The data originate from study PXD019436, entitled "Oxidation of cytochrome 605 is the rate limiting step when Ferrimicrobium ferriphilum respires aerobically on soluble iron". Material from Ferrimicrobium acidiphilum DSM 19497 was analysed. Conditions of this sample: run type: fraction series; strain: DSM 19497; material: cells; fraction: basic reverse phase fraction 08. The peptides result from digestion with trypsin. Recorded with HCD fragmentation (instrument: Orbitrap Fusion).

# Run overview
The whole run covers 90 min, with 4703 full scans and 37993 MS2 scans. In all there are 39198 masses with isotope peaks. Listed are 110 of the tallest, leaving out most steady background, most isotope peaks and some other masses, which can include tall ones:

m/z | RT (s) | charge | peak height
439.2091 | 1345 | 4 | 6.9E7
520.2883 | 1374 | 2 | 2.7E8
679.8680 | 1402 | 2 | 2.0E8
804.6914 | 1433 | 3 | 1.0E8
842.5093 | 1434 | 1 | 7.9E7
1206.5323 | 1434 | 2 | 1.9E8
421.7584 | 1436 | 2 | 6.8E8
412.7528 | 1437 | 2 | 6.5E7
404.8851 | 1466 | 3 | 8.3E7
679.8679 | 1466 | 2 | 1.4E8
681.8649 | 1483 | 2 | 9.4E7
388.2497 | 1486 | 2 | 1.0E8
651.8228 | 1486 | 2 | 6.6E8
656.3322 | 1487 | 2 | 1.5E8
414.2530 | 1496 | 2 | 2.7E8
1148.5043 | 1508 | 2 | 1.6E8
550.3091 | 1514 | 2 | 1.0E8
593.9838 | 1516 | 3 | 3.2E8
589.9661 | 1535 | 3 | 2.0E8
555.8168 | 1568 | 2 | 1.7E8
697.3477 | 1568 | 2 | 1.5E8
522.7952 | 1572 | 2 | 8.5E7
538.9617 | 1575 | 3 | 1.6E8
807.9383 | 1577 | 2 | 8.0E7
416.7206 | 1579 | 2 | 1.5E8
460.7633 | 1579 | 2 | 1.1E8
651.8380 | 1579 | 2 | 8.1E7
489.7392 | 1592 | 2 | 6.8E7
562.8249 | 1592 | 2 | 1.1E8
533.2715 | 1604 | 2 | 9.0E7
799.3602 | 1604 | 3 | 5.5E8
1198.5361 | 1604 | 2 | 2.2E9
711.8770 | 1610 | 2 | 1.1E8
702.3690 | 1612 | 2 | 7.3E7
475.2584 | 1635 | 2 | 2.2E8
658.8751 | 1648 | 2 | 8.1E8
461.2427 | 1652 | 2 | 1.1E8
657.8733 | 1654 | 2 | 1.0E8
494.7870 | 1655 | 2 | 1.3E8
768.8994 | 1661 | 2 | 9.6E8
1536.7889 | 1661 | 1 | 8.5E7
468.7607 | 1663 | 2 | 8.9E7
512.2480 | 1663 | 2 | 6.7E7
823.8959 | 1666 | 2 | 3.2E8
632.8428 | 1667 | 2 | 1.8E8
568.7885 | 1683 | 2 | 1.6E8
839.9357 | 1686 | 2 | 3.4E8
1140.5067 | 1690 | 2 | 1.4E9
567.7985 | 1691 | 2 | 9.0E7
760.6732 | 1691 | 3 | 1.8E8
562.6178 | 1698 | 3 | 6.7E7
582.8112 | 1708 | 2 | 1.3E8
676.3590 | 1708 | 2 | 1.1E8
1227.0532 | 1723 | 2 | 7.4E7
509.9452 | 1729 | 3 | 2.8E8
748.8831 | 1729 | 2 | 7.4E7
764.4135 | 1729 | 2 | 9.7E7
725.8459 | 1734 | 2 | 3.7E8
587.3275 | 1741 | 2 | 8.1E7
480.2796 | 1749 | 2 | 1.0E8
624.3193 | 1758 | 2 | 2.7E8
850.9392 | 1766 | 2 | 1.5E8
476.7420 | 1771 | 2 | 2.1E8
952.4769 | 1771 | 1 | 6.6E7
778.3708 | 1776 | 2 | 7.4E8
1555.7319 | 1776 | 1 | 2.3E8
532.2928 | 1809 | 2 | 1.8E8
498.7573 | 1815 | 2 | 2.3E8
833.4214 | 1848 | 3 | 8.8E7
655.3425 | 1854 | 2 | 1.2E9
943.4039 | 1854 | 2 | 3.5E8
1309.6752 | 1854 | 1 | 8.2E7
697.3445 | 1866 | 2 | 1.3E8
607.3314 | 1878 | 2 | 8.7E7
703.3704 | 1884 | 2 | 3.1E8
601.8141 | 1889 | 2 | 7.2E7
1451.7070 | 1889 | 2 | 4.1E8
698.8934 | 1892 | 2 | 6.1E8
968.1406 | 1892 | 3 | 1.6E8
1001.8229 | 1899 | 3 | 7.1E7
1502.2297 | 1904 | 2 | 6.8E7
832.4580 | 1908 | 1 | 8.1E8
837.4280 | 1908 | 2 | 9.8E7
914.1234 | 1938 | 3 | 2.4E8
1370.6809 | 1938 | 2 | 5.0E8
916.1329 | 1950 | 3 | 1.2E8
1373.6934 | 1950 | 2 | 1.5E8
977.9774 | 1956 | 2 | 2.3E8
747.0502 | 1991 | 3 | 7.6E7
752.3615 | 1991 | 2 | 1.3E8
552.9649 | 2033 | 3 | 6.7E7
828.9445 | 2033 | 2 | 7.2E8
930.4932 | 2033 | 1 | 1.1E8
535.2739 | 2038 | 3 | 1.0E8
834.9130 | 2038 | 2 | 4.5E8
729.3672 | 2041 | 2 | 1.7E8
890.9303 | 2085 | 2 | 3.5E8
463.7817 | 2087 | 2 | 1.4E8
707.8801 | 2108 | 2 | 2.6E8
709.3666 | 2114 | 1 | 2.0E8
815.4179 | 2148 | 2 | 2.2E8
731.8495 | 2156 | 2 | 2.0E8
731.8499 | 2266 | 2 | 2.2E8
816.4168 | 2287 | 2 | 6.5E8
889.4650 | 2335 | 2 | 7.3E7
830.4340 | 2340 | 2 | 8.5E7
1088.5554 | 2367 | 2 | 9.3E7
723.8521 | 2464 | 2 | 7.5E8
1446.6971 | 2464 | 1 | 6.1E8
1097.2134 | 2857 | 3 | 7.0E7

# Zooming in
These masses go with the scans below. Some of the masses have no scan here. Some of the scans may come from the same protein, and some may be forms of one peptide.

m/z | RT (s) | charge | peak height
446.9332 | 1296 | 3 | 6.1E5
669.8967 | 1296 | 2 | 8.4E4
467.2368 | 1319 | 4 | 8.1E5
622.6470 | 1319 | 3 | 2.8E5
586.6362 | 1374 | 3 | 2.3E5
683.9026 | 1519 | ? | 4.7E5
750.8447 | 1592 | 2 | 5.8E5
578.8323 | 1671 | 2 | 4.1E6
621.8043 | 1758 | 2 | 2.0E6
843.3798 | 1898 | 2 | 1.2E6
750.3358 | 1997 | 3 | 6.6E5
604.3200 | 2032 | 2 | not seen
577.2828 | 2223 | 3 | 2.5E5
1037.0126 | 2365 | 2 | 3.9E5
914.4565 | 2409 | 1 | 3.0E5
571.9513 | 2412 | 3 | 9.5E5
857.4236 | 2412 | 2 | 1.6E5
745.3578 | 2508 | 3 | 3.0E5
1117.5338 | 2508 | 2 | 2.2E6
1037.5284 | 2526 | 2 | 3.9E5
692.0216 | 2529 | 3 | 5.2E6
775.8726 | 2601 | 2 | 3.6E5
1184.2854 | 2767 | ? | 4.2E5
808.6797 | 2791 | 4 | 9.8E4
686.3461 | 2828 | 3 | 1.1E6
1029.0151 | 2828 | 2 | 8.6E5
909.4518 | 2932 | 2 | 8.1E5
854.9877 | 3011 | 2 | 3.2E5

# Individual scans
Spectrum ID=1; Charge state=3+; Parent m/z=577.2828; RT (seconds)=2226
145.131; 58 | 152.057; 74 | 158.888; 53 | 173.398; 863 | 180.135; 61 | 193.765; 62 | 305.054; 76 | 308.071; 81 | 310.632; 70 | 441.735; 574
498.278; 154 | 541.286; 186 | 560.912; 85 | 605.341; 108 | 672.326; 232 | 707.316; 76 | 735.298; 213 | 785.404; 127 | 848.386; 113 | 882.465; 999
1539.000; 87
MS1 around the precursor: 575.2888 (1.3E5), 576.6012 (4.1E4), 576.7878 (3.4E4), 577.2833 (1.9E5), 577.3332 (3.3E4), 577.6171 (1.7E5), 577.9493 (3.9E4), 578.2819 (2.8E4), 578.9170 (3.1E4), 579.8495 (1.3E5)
What it could be:
1. C[Carbamidomethyl]M[Oxidation]AGWLLPLMGHATR (probable, 90%)
From: Putative peptidase (FEAC_01050, A0A0D8FXW7)
What each peak is: 541.286 (y5), 672.326 (y6), 785.404 (y7), 882.465 (y8), 441.735 (y8(2+)), 498.278 (y9(2+)), 308.071 (b2), 735.298 (b6), 848.386 (b7)

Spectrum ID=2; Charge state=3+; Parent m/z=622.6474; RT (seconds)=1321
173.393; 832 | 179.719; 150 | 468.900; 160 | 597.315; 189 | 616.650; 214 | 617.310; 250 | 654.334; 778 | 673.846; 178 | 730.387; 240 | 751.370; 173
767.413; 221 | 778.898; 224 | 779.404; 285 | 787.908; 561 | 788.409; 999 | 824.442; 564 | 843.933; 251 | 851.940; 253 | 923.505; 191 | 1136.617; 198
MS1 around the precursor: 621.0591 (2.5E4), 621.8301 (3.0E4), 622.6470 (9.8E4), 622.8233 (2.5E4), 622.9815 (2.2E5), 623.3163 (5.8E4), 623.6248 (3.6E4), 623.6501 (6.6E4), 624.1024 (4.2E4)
What it could be:
1. YQDIGHTQVGLGTSPHR (secure, 99%)
From: Quercetin 2,3-dioxygenase (yhhW, A0A0D8FYC3)
What each peak is: 597.315 (y5), 654.334 (y6), 767.413 (y7), 824.442 (y8), 923.505 (y9), 673.846 (y13(2+)), 730.387 (y14(2+)), 787.908 (y15(2+)), 851.940 (y16(2+)), 778.898 (y15-H2O(2+)), 779.404 (y15-NH3(2+)), 616.650 (prec-H2O(3+)), 788.409 (y15(2+)+i)

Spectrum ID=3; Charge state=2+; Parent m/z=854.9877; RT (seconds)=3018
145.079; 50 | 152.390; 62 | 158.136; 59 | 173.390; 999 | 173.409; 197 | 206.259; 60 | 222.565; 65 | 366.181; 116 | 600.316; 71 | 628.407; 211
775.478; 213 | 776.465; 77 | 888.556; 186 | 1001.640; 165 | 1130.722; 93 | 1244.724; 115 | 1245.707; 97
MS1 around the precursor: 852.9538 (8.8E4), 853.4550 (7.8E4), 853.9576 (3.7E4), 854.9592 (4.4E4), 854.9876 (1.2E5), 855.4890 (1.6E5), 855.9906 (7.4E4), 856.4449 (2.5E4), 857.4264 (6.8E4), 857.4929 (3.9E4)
What it could be:
1. AFFVNEILFPLGLTK (probable, 90%)
From: DUF2029 domain-containing protein (FEAC_18350, A0A0D8FT68)
What each peak is: 628.407 (y6), 775.478 (y7), 888.556 (y8), 1001.640 (y9), 1244.724 (y11), 366.181 (b3)

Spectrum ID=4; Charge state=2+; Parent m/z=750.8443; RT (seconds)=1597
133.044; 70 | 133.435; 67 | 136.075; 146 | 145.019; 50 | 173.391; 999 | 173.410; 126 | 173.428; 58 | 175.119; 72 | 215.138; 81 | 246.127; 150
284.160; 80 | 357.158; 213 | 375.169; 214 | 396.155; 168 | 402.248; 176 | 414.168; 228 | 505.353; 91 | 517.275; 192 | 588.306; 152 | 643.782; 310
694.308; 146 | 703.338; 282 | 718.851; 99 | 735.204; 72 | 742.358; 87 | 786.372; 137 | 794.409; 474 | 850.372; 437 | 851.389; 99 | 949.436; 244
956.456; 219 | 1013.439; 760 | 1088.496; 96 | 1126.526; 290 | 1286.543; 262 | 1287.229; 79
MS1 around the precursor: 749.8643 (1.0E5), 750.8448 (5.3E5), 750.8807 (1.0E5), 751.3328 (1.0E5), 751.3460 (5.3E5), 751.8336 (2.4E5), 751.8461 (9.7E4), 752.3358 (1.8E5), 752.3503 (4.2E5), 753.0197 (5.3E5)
What it could be:
1. ITC[Carbamidomethyl]LYM[Oxidation]DAN[Deamidated]GAVR (secure, 99%)
From: Putative peptidase (FEAC_01050, A0A0D8FXW7)
What each peak is: 175.119 (y1), 402.248 (y4), 517.275 (y5), 588.306 (y6), 703.338 (y7), 850.372 (y8), 1013.439 (y9), 1126.526 (y10), 1286.543 (y11), 643.782 (y11(2+)), 694.308 (y12(2+)), 215.138 (b2), 375.169 (b3), 786.372 (y8-CH4SO), 949.436 (y9-CH4SO), 357.158 (b3-H2O), 718.851 (prec-CH4SO(2+)), 133.044 (immonium C(cam)), 136.075 (immonium Y)

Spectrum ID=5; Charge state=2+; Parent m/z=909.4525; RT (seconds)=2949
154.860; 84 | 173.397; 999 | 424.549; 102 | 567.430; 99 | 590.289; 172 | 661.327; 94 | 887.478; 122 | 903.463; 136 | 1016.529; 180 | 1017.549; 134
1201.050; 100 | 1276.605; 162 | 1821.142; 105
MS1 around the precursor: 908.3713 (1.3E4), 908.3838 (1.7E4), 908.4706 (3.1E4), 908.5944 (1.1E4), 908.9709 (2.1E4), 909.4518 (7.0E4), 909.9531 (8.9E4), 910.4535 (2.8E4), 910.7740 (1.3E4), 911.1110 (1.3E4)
What it could be:
1. DALEIEMLELAASAADR (probable, 90%)
From: Putative peptidase (FEAC_01050, A0A0D8FXW7)
What each peak is: 590.289 (y6), 661.327 (y7), 903.463 (y9), 1016.529 (y10), 1276.605 (y12)

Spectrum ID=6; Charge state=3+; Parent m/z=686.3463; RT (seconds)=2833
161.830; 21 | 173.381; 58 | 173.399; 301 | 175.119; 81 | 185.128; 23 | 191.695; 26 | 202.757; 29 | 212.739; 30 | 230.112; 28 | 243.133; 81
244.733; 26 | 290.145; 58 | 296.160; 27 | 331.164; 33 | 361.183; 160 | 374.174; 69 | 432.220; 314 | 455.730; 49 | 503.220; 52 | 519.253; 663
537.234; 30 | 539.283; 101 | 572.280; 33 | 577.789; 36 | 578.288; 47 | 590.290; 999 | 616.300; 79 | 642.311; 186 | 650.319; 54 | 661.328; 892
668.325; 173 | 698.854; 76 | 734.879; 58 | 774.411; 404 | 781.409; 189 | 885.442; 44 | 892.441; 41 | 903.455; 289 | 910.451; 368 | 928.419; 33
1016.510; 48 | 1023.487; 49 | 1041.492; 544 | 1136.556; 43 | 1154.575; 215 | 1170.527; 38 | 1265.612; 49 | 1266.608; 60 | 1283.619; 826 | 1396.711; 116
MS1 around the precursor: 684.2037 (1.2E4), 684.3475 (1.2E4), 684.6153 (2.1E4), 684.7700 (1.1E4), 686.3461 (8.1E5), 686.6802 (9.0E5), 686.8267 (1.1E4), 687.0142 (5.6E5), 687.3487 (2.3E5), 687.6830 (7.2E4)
Compared with scan 5, this peptide measures about 239.13 Da heavier. The peaks in common include that scan's y6, y7 and y9.
What it could be:
1. [Gln->pyro-Glu]-QKDALEIEMLELAASAADR (secure, 99%)
From: Putative peptidase (FEAC_01050, A0A0D8FXW7)
What each peak is: 175.119 (y1), 290.145 (y2), 361.183 (y3), 432.220 (y4), 519.253 (y5), 590.290 (y6), 661.328 (y7), 331.164 (y7(2+)), 774.411 (y8), 903.455 (y9), 539.283 (b5), 668.325 (b6), 781.409 (b7), 910.451 (b8), 455.730 (b8(2+)), 1041.492 (b9), 1154.575 (b10), 577.789 (b10(2+)), 1283.619 (b11), 642.311 (b11(2+)), 1396.711 (b12), 698.854 (b12(2+)), 572.280 (y6-H2O), 885.442 (y9-H2O), 650.319 (b6-H2O), 892.441 (b8-H2O), 1023.487 (b9-H2O), 1136.556 (b10-H2O), 1265.612 (b11-H2O), 185.128 (internal-AL), 230.112 (internal-AAS), 243.133 (internal-LE), 374.174 (internal-IEM), 503.220 (internal-EIEM), 578.288 (b10(2+)+i), 1266.608 (b11-H2O+i)

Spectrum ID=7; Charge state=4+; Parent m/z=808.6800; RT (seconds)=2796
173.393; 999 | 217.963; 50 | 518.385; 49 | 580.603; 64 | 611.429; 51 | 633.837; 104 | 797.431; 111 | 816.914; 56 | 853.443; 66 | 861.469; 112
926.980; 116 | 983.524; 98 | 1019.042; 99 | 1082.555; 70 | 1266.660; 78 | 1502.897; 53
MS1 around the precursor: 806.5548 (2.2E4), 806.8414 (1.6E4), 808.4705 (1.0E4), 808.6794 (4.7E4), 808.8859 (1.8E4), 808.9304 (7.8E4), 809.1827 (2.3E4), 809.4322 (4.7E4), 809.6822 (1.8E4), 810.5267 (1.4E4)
What it could be:
1. LPSELQQQTGLAIMQGIWAAHQQILATER (uncertain, 60%)
From: Transaldolase (tal, A0A0D8FYC5), if the peptide is right
What each peak is: 797.431 (y14(2+)), 861.469 (y15(2+)), 926.980 (y16(2+)), 983.524 (y17(2+)), 1019.042 (y18(2+)), 1082.555 (b10), 1266.660 (b12)

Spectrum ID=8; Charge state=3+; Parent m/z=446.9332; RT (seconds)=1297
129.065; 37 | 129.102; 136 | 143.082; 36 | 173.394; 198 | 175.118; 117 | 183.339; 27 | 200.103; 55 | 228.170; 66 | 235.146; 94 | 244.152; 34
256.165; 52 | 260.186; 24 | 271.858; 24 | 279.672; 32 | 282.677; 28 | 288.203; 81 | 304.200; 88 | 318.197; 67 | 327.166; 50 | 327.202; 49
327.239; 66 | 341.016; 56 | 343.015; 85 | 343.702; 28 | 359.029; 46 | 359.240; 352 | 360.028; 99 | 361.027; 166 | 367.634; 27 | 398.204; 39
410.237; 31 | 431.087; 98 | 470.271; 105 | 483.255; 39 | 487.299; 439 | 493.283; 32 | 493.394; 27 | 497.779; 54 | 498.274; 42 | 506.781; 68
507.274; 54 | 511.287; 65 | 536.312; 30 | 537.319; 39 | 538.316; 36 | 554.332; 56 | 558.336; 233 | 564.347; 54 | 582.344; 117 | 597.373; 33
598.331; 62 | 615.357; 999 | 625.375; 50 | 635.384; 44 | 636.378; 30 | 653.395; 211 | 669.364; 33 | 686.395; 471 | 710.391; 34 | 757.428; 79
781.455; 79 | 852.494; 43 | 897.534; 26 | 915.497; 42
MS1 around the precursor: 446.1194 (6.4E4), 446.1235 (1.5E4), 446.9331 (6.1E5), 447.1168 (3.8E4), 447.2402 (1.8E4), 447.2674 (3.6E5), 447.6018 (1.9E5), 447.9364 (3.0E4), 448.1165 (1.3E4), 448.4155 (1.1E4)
What it could be:
1. VKVPGTAAGAQAIR (secure, 99%)
From: Transaldolase (tal, A0A0D8FYC5)
What each peak is: 175.118 (y1), 288.203 (y2), 359.240 (y3), 487.299 (y4), 244.152 (y4(2+)), 558.336 (y5), 279.672 (y5(2+)), 615.357 (y6), 686.395 (y7), 343.702 (y7(2+)), 757.428 (y8), 915.497 (y10), 506.781 (y11(2+)), 228.170 (b2), 327.239 (b3), 653.395 (b7), 327.202 (b7(2+)), 781.455 (b9), 852.494 (b10), 470.271 (y4-NH3), 598.331 (y6-NH3), 669.364 (y7-NH3), 497.779 (y11-H2O(2+)), 564.347 (b6-H2O), 282.677 (b6-H2O(2+)), 635.384 (b7-H2O), 636.378 (b7-NH3), 318.197 (b7-H2O(2+)), 129.065 (internal-AG), 143.082 (internal-AA), 200.103 (internal-AQ), 327.166 (internal-PGTA), 398.204 (internal-PGTAA)

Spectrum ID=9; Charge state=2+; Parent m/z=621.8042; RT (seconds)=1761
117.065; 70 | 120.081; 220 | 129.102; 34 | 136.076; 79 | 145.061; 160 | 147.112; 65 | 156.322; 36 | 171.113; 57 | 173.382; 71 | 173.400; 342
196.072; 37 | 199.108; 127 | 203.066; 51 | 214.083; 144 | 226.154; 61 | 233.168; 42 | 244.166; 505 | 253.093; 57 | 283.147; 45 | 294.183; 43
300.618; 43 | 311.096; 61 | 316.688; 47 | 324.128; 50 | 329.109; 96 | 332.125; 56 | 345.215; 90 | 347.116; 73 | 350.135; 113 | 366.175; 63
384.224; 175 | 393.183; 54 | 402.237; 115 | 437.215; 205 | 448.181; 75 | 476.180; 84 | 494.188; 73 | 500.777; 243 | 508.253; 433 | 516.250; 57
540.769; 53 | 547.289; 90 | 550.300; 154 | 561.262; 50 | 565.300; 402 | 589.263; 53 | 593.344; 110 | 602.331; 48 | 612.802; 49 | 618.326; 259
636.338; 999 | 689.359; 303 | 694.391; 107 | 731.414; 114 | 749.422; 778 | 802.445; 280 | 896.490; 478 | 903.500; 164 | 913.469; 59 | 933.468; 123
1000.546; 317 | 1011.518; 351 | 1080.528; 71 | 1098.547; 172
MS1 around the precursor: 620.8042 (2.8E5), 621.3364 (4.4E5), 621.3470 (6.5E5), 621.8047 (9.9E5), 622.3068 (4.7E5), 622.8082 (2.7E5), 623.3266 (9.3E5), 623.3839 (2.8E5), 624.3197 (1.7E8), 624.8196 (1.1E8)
What it could be:
1. GSSDFLAYGTPK (secure, 99%)
From: DUF4232 domain-containing protein (FEAC_03890, A0A0D8FWV4)
What each peak is: 147.112 (y1), 244.166 (y2), 345.215 (y3), 402.237 (y4), 565.300 (y5), 636.338 (y6), 749.422 (y7), 896.490 (y8), 1011.518 (y9), 1098.547 (y10), 145.061 (b2), 347.116 (b4), 494.188 (b5), 129.102 (y1-H2O), 226.154 (y2-H2O), 384.224 (y4-H2O), 547.289 (y5-H2O), 618.326 (y6-H2O), 731.414 (y7-H2O), 1080.528 (y10-H2O), 540.769 (y10-H2O(2+)), 214.083 (b3-H2O), 329.109 (b4-H2O), 476.180 (b5-H2O), 589.263 (b6-H2O), 117.065 (a2), 612.802 (prec-H2O(2+)), 171.113 (internal-TP-CO), 199.108 (internal-TP), 203.066 (internal-SD), 332.125 (internal-SDF-H2O), 350.135 (internal-SDF), 120.081 (immonium F), 136.076 (immonium Y)

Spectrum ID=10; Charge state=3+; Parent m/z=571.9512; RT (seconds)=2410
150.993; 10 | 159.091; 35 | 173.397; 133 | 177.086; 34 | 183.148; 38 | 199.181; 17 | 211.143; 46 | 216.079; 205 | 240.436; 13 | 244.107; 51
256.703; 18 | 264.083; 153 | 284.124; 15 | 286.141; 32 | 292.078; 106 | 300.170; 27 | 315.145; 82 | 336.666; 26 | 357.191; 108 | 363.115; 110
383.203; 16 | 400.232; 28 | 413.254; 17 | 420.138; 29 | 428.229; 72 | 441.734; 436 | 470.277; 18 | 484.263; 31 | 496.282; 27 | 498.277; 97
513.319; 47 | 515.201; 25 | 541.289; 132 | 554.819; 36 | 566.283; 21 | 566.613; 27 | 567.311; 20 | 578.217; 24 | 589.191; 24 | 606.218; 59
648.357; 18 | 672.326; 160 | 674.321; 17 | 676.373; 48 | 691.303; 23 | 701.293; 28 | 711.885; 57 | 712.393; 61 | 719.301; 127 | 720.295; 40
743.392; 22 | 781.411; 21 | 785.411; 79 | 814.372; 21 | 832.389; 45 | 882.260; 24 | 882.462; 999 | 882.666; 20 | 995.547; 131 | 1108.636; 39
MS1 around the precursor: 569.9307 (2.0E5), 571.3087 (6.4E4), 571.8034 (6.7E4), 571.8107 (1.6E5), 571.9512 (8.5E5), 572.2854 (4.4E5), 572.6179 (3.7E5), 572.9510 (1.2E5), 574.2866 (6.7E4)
Against scan 1, this peptide measures about 15.99 Da lighter. The peaks in common include that scan's y5, y6, y7, y8, y8(2+) and y9(2+). Shifted by that mass: that scan's b2 to 292.078, b6 to 719.301, b7 to 832.389.
What it could be:
1. C[Carbamidomethyl]MAGWLLPLMGHATR (secure, 99%)
From: Putative peptidase (FEAC_01050, A0A0D8FXW7)
What each peak is: 484.263 (y4), 541.289 (y5), 672.326 (y6), 336.666 (y6(2+)), 785.411 (y7), 882.462 (y8), 441.734 (y8(2+)), 995.547 (y9), 498.277 (y9(2+)), 1108.636 (y10), 554.819 (y10(2+)), 676.373 (y12(2+)), 711.885 (y13(2+)), 292.078 (b2), 363.115 (b3), 420.138 (b4), 606.218 (b5), 719.301 (b6), 832.389 (b7), 701.293 (b6-H2O), 814.372 (b7-H2O), 264.083 (a2), 691.303 (a6), 566.283 (prec-NH3(3+)), 183.148 (internal-LP-CO), 211.143 (internal-LP), 244.107 (internal-GW), 300.170 (internal-WL), 315.145 (internal-AGW), 357.191 (internal-GWL), 413.254 (internal-WLL), 428.229 (internal-AGWL), 470.277 (internal-GWLL), 159.091 (immonium W), 566.613 (prec-NH3(3+)+i), 712.393 (y13(2+)+i)

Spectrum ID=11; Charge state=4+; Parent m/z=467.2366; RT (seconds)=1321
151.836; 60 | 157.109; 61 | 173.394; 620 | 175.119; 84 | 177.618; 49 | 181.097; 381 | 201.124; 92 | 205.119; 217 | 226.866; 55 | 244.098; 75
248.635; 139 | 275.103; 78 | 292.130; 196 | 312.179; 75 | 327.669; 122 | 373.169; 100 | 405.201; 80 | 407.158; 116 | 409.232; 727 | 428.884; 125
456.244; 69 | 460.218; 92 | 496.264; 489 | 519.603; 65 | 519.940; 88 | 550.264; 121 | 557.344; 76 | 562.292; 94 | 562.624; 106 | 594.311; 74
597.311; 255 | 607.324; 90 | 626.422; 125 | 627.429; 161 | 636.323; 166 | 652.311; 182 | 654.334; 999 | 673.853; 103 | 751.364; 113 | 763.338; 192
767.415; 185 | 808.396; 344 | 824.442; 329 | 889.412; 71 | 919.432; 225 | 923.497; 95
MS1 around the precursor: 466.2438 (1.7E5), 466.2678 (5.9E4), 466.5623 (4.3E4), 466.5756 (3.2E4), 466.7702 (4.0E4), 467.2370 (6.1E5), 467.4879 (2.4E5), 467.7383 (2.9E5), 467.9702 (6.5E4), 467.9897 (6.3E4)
Same neutral mass as scan 2, in a different charge state and at about the same time. Recurring here: scan 2's y5, y6, y7, y8, y9 and y13(2+).
What it could be:
1. YQDIGHTQVGLGTSPHR (secure, 99%)
From: Quercetin 2,3-dioxygenase (yhhW, A0A0D8FYC3)
What each peak is: 175.119 (y1), 312.179 (y2), 409.232 (y3), 205.119 (y3(2+)), 496.264 (y4), 248.635 (y4(2+)), 597.311 (y5), 654.334 (y6), 327.669 (y6(2+)), 767.415 (y7), 824.442 (y8), 923.497 (y9), 673.853 (y13(2+)), 292.130 (b2), 407.158 (b3), 550.264 (b10(2+)), 157.109 (y1-H2O), 636.323 (y6-H2O), 275.103 (b2-NH3)

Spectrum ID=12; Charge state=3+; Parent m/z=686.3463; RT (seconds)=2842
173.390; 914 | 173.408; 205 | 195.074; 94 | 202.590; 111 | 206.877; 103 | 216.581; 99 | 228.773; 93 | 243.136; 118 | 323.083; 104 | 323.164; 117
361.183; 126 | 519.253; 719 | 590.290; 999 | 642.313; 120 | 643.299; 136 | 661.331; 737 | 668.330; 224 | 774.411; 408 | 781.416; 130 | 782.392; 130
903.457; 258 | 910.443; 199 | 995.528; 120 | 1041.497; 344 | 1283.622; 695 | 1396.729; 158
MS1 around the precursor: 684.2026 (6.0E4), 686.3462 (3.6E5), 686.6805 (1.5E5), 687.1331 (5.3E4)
The same precursor as scan 6 and at about the same time. The peaks in common include that scan's b11, b11(2+), y3, y5, y6, y7, y8 and y9.
What it could be:
1. [Gln->pyro-Glu]-QKDALEIEMLELAASAADR (secure, 99%)
From: Putative peptidase (FEAC_01050, A0A0D8FXW7)
What each peak is: 361.183 (y3), 519.253 (y5), 590.290 (y6), 661.331 (y7), 774.411 (y8), 903.457 (y9), 668.330 (b6), 781.416 (b7), 910.443 (b8), 1041.497 (b9), 1283.622 (b11), 642.313 (b11(2+)), 243.136 (internal-LE)

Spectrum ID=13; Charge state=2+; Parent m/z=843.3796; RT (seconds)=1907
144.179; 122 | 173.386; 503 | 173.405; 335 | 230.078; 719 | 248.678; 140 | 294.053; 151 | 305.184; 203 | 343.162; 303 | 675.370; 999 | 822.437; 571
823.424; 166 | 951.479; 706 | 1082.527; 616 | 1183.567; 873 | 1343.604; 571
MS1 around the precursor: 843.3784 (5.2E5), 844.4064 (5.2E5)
What it could be:
1. DNLC[Carbamidomethyl]TMEFPTTAASK (secure, 99%)
From: Glutamyl-tRNA(Gln) amidotransferase subunit A (gatA1, A0A0D8FW34)
What each peak is: 305.184 (y3), 675.370 (y7), 822.437 (y8), 951.479 (y9), 1082.527 (y10), 1183.567 (y11), 1343.604 (y12), 230.078 (b2), 343.162 (b3)

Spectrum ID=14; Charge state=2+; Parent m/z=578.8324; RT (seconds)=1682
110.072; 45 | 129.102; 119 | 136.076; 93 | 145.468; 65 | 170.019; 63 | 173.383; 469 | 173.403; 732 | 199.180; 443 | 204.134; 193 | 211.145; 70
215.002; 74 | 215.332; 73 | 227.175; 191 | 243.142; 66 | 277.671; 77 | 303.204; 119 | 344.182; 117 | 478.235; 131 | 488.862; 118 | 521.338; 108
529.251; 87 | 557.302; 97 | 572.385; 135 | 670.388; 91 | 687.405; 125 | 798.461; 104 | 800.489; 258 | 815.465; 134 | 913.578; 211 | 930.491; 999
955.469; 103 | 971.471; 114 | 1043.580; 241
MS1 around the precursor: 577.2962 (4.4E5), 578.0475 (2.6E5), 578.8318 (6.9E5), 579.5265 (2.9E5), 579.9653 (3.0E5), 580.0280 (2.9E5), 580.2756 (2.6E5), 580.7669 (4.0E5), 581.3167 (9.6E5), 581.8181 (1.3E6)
What it could be:
1. ILDQDGIVVGK (secure, 99%)
From: Glutamyl-tRNA(Gln) amidotransferase subunit A (gatA1, A0A0D8FW34)
What each peak is: 204.134 (y2), 303.204 (y3), 572.385 (y6), 687.405 (y7), 815.465 (y8), 930.491 (y9), 1043.580 (y10), 227.175 (b2), 129.102 (y1-H2O), 670.388 (y7-NH3), 199.180 (a2)

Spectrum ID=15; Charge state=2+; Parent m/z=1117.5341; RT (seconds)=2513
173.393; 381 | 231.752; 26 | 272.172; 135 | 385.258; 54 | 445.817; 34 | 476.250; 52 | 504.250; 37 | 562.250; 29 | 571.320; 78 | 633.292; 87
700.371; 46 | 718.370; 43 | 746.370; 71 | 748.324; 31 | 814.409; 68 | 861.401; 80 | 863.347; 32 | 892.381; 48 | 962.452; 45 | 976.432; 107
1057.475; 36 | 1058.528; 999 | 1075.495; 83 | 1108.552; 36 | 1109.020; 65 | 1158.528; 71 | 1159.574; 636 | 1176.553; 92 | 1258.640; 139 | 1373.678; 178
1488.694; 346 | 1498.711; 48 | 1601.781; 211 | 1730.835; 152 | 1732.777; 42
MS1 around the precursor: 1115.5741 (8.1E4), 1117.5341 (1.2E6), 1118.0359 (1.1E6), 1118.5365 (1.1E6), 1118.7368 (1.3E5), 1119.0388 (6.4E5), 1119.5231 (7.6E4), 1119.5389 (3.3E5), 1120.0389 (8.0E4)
What it could be:
1. LADGFELDDVTPFNEGELPR (secure, 99%)
From: Glycine/sarcosine N-methyltransferase (FEAC_15990, A0A0D8FTR3)
What each peak is: 272.172 (y2), 385.258 (y3), 571.320 (y5), 700.371 (y6), 814.409 (y7), 1058.528 (y9), 1159.574 (y10), 1258.640 (y11), 1373.678 (y12), 1488.694 (y13), 1601.781 (y14), 1730.835 (y15), 504.250 (b5), 633.292 (b6), 746.370 (b7), 861.401 (b8), 976.432 (b9), 1075.495 (b10), 1176.553 (b11), 1057.475 (b10-H2O), 1158.528 (b11-H2O), 476.250 (a5), 1109.020 (prec-NH3(2+))

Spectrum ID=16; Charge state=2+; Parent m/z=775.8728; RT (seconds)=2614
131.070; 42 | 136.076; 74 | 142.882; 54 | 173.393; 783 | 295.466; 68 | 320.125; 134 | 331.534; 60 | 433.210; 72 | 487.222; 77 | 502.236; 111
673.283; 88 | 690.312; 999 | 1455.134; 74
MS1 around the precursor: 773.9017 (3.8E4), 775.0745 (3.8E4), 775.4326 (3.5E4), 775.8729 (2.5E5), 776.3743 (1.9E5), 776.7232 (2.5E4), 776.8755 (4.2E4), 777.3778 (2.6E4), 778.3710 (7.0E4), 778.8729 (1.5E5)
What it could be:
1. DGFISIEVPPEYAN (uncertain, 60%)
From: Transaldolase (tal, A0A0D8FYC5), if the peptide is right
What each peak is: 690.312 (y6), 320.125 (b3), 433.210 (b4), 673.283 (y6-NH3), 502.236 (b5-H2O), 487.222 (internal-PPEY), 136.076 (immonium Y)

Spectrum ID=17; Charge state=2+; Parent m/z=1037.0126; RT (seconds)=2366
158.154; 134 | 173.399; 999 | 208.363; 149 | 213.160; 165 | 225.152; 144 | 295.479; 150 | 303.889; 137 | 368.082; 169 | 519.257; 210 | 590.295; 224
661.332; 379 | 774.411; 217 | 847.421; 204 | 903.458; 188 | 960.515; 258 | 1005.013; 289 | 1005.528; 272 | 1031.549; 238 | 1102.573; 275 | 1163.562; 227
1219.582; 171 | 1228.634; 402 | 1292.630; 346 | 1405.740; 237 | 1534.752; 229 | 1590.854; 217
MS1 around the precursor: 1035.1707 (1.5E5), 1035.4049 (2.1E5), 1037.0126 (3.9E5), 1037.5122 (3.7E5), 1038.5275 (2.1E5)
Compared with scan 6, this peptide measures about 15.99 Da heavier. Recurring here: scan 6's y5, y6, y7, y8 and y9.
What it could be:
1. [Gln->pyro-Glu]-QKDALEIEM[Oxidation]LELAASAADR (probable, 90%)
From: Putative peptidase (FEAC_01050, A0A0D8FXW7)
What each peak is: 519.257 (y5), 590.295 (y6), 661.332 (y7), 774.411 (y8), 903.458 (y9), 1292.630 (y12), 1534.752 (y14), 1228.634 (y12-CH4SO)

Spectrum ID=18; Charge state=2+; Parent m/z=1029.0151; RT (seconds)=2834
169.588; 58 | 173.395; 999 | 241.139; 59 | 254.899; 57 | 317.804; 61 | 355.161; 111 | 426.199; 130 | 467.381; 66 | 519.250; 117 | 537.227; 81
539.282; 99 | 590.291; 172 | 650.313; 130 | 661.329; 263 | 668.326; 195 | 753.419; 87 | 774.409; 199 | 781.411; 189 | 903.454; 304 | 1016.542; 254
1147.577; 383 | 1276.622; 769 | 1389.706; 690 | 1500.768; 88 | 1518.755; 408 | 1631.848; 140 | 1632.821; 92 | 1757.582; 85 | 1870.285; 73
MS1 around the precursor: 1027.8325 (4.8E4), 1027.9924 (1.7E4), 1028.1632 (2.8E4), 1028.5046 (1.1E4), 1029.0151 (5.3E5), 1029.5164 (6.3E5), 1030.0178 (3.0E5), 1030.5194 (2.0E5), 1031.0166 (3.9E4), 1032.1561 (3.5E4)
Same neutral mass as scan 6, in a different charge state and at about the same time. Shared peaks include scan 6's b5, b6, b7, y5, y6, y7, y8 and y9.
What it could be:
1. [Gln->pyro-Glu]-QKDALEIEMLELAASAADR (secure, 99%)
From: Putative peptidase (FEAC_01050, A0A0D8FXW7)
What each peak is: 519.250 (y5), 590.291 (y6), 661.329 (y7), 774.409 (y8), 903.454 (y9), 1016.542 (y10), 1147.577 (y11), 1276.622 (y12), 1389.706 (y13), 1518.755 (y14), 355.161 (b3), 426.199 (b4), 539.282 (b5), 668.326 (b6), 781.411 (b7), 650.313 (b6-H2O), 753.419 (a7)

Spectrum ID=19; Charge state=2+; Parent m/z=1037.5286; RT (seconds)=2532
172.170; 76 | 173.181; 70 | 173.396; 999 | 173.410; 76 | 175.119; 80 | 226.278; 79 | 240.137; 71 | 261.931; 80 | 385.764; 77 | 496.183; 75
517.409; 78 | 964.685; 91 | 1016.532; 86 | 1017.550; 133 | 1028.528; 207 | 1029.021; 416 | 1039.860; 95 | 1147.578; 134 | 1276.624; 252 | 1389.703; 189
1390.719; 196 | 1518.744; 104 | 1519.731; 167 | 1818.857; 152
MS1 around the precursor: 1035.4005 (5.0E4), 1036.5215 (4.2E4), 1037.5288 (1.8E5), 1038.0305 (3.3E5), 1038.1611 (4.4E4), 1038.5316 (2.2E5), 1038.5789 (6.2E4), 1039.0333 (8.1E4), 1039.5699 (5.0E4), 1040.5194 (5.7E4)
Compared with scan 18, this peptide measures about 17.03 Da heavier. Shared peaks include that scan's y10, y11, y12, y13 and y14.
What it could be:
1. QKDALEIEMLELAASAADR (probable, 90%)
From: Putative peptidase (FEAC_01050, A0A0D8FXW7)
What each peak is: 175.119 (y1), 1016.532 (y10), 1147.578 (y11), 1276.624 (y12), 1389.703 (y13), 1518.744 (y14), 240.137 (b2-NH3), 1028.528 (prec-H2O(2+)), 1029.021 (prec-NH3(2+))

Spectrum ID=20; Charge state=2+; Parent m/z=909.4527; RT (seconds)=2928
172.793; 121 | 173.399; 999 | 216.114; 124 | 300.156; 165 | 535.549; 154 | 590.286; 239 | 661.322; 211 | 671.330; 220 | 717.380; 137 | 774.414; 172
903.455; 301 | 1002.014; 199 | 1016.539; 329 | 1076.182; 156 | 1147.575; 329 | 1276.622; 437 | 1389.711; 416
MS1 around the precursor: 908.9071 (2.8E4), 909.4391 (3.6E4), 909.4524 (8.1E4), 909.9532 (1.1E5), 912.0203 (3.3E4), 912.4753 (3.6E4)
The same precursor as scan 5 and at about the same time. The peaks in common include scan 5's y6, y7, y9, y10 and y12.
What it could be:
1. DALEIEMLELAASAADR (secure, 99%)
From: Putative peptidase (FEAC_01050, A0A0D8FXW7)
What each peak is: 590.286 (y6), 661.322 (y7), 774.414 (y8), 903.455 (y9), 1016.539 (y10), 1147.575 (y11), 1276.622 (y12), 1389.711 (y13), 300.156 (b3), 671.330 (b6)

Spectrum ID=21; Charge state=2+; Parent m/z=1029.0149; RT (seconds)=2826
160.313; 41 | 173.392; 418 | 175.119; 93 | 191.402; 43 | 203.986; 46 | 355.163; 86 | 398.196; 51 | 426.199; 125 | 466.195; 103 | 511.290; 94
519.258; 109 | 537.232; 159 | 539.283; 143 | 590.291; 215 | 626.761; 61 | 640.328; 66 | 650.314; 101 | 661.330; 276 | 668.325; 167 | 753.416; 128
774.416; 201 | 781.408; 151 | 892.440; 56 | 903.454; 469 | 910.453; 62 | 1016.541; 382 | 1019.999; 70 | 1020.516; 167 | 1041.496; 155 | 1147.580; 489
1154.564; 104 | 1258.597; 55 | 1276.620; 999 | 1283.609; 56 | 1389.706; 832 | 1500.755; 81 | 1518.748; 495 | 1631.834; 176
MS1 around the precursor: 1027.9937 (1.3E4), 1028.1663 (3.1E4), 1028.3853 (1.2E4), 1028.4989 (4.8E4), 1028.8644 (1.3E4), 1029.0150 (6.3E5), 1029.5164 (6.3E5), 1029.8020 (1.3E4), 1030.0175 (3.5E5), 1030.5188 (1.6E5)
The same precursor as scan 18 and at about the same time. Recurring here: scan 18's y7, y8, y9, y10, y11, y12, y13 and y14.
What it could be:
1. [Gln->pyro-Glu]-QKDALEIEMLELAASAADR (secure, 99%)
From: Putative peptidase (FEAC_01050, A0A0D8FXW7)
What each peak is: 175.119 (y1), 519.258 (y5), 590.291 (y6), 661.330 (y7), 774.416 (y8), 903.454 (y9), 1016.541 (y10), 1147.580 (y11), 1276.620 (y12), 1389.706 (y13), 1518.748 (y14), 1631.834 (y15), 355.163 (b3), 426.199 (b4), 539.283 (b5), 668.325 (b6), 781.408 (b7), 910.453 (b8), 1041.496 (b9), 1154.564 (b10), 1283.609 (b11), 1258.597 (y12-H2O), 1500.755 (y14-H2O), 650.314 (b6-H2O), 892.440 (b8-H2O), 511.290 (a5), 640.328 (a6), 753.416 (a7), 1019.999 (prec-H2O(2+)), 1020.516 (prec-NH3(2+))

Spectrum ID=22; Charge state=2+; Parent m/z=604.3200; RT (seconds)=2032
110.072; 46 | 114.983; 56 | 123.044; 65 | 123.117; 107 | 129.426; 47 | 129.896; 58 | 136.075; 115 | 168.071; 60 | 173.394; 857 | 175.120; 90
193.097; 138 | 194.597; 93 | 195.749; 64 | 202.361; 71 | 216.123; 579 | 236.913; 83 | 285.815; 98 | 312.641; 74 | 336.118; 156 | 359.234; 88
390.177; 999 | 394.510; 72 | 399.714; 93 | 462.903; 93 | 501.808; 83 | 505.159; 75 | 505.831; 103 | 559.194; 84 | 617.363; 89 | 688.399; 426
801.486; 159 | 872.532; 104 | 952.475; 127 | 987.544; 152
What it could be:
1. GYDALAETLVR (secure, 99%)
From: UDP-N-acetylglucosamine 1-carboxyvinyltransferase (murA, A0A0D8FW83)
What each peak is: 175.120 (y1), 617.363 (y5), 688.399 (y6), 801.486 (y7), 872.532 (y8), 987.544 (y9), 336.118 (b3), 193.097 (a2), 136.075 (immonium Y)

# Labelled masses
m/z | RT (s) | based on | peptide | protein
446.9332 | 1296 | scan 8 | VKVPGTAAGAQAIR | tal
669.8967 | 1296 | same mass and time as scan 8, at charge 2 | VKVPGTAAGAQAIR | tal
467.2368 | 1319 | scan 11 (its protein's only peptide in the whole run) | YQDIGHTQVGLGTSPHR | yhhW (rests on one peptide)
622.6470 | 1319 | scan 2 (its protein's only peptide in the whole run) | YQDIGHTQVGLGTSPHR | yhhW (rests on one peptide)
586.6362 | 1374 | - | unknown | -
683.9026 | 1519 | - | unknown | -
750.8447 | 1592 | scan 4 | ITC[Carbamidomethyl]LYM[Oxidation]DAN[Deamidated]GAVR | Putative peptidase (A0A0D8FXW7)
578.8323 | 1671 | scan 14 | ILDQDGIVVGK | gatA1
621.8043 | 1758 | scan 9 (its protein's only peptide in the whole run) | GSSDFLAYGTPK | DUF4232 domain-containing protein (A0A0D8FWV4) (rests on one peptide)
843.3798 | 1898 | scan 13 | DNLC[Carbamidomethyl]TMEFPTTAASK | gatA1
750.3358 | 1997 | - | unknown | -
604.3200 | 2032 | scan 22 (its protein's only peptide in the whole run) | GYDALAETLVR | murA (rests on one peptide)
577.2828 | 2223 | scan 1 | C[Carbamidomethyl]M[Oxidation]AGWLLPLMGHATR | Putative peptidase (A0A0D8FXW7)
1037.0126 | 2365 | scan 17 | [Gln->pyro-Glu]-QKDALEIEM[Oxidation]LELAASAADR | Putative peptidase (A0A0D8FXW7)
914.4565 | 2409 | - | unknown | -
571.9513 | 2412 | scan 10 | C[Carbamidomethyl]MAGWLLPLMGHATR | Putative peptidase (A0A0D8FXW7)
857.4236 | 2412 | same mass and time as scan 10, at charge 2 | C[Carbamidomethyl]MAGWLLPLMGHATR | Putative peptidase (A0A0D8FXW7)
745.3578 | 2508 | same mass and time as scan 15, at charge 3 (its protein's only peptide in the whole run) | LADGFELDDVTPFNEGELPR | Glycine/sarcosine N-methyltransferase (A0A0D8FTR3) (rests on one peptide)
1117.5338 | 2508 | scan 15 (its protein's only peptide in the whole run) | LADGFELDDVTPFNEGELPR | Glycine/sarcosine N-methyltransferase (A0A0D8FTR3) (rests on one peptide)
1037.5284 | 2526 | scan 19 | QKDALEIEMLELAASAADR | Putative peptidase (A0A0D8FXW7)
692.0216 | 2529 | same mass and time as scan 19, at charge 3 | QKDALEIEMLELAASAADR | Putative peptidase (A0A0D8FXW7)
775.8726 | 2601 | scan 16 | DGFISIEVPPEYAN (uncertain) | tal, if the peptide is right
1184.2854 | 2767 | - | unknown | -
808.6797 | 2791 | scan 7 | LPSELQQQTGLAIMQGIWAAHQQILATER (uncertain) | tal, if the peptide is right
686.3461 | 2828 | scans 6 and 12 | [Gln->pyro-Glu]-QKDALEIEMLELAASAADR | Putative peptidase (A0A0D8FXW7)
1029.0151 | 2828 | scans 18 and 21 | [Gln->pyro-Glu]-QKDALEIEMLELAASAADR | Putative peptidase (A0A0D8FXW7)
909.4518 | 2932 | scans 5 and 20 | DALEIEMLELAASAADR | Putative peptidase (A0A0D8FXW7)
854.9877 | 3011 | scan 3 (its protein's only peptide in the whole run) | AFFVNEILFPLGLTK | DUF2029 domain-containing protein (A0A0D8FT68) (rests on one peptide)

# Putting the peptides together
- Scans 1, 4, 5, 6, 10, 12, 17, 18, 19, 20 and 21: 4 peptides of Putative peptidase (FEAC_01050, A0A0D8FXW7). These scans cover residues 52-64, 112-126 and 142-160 of its 374 residues.
- Scans 13 and 14: 2 peptides of Glutamyl-tRNA(Gln) amidotransferase subunit A (gatA1, A0A0D8FW34). These scans cover residues 82-96 and 113-123 of its 478 residues.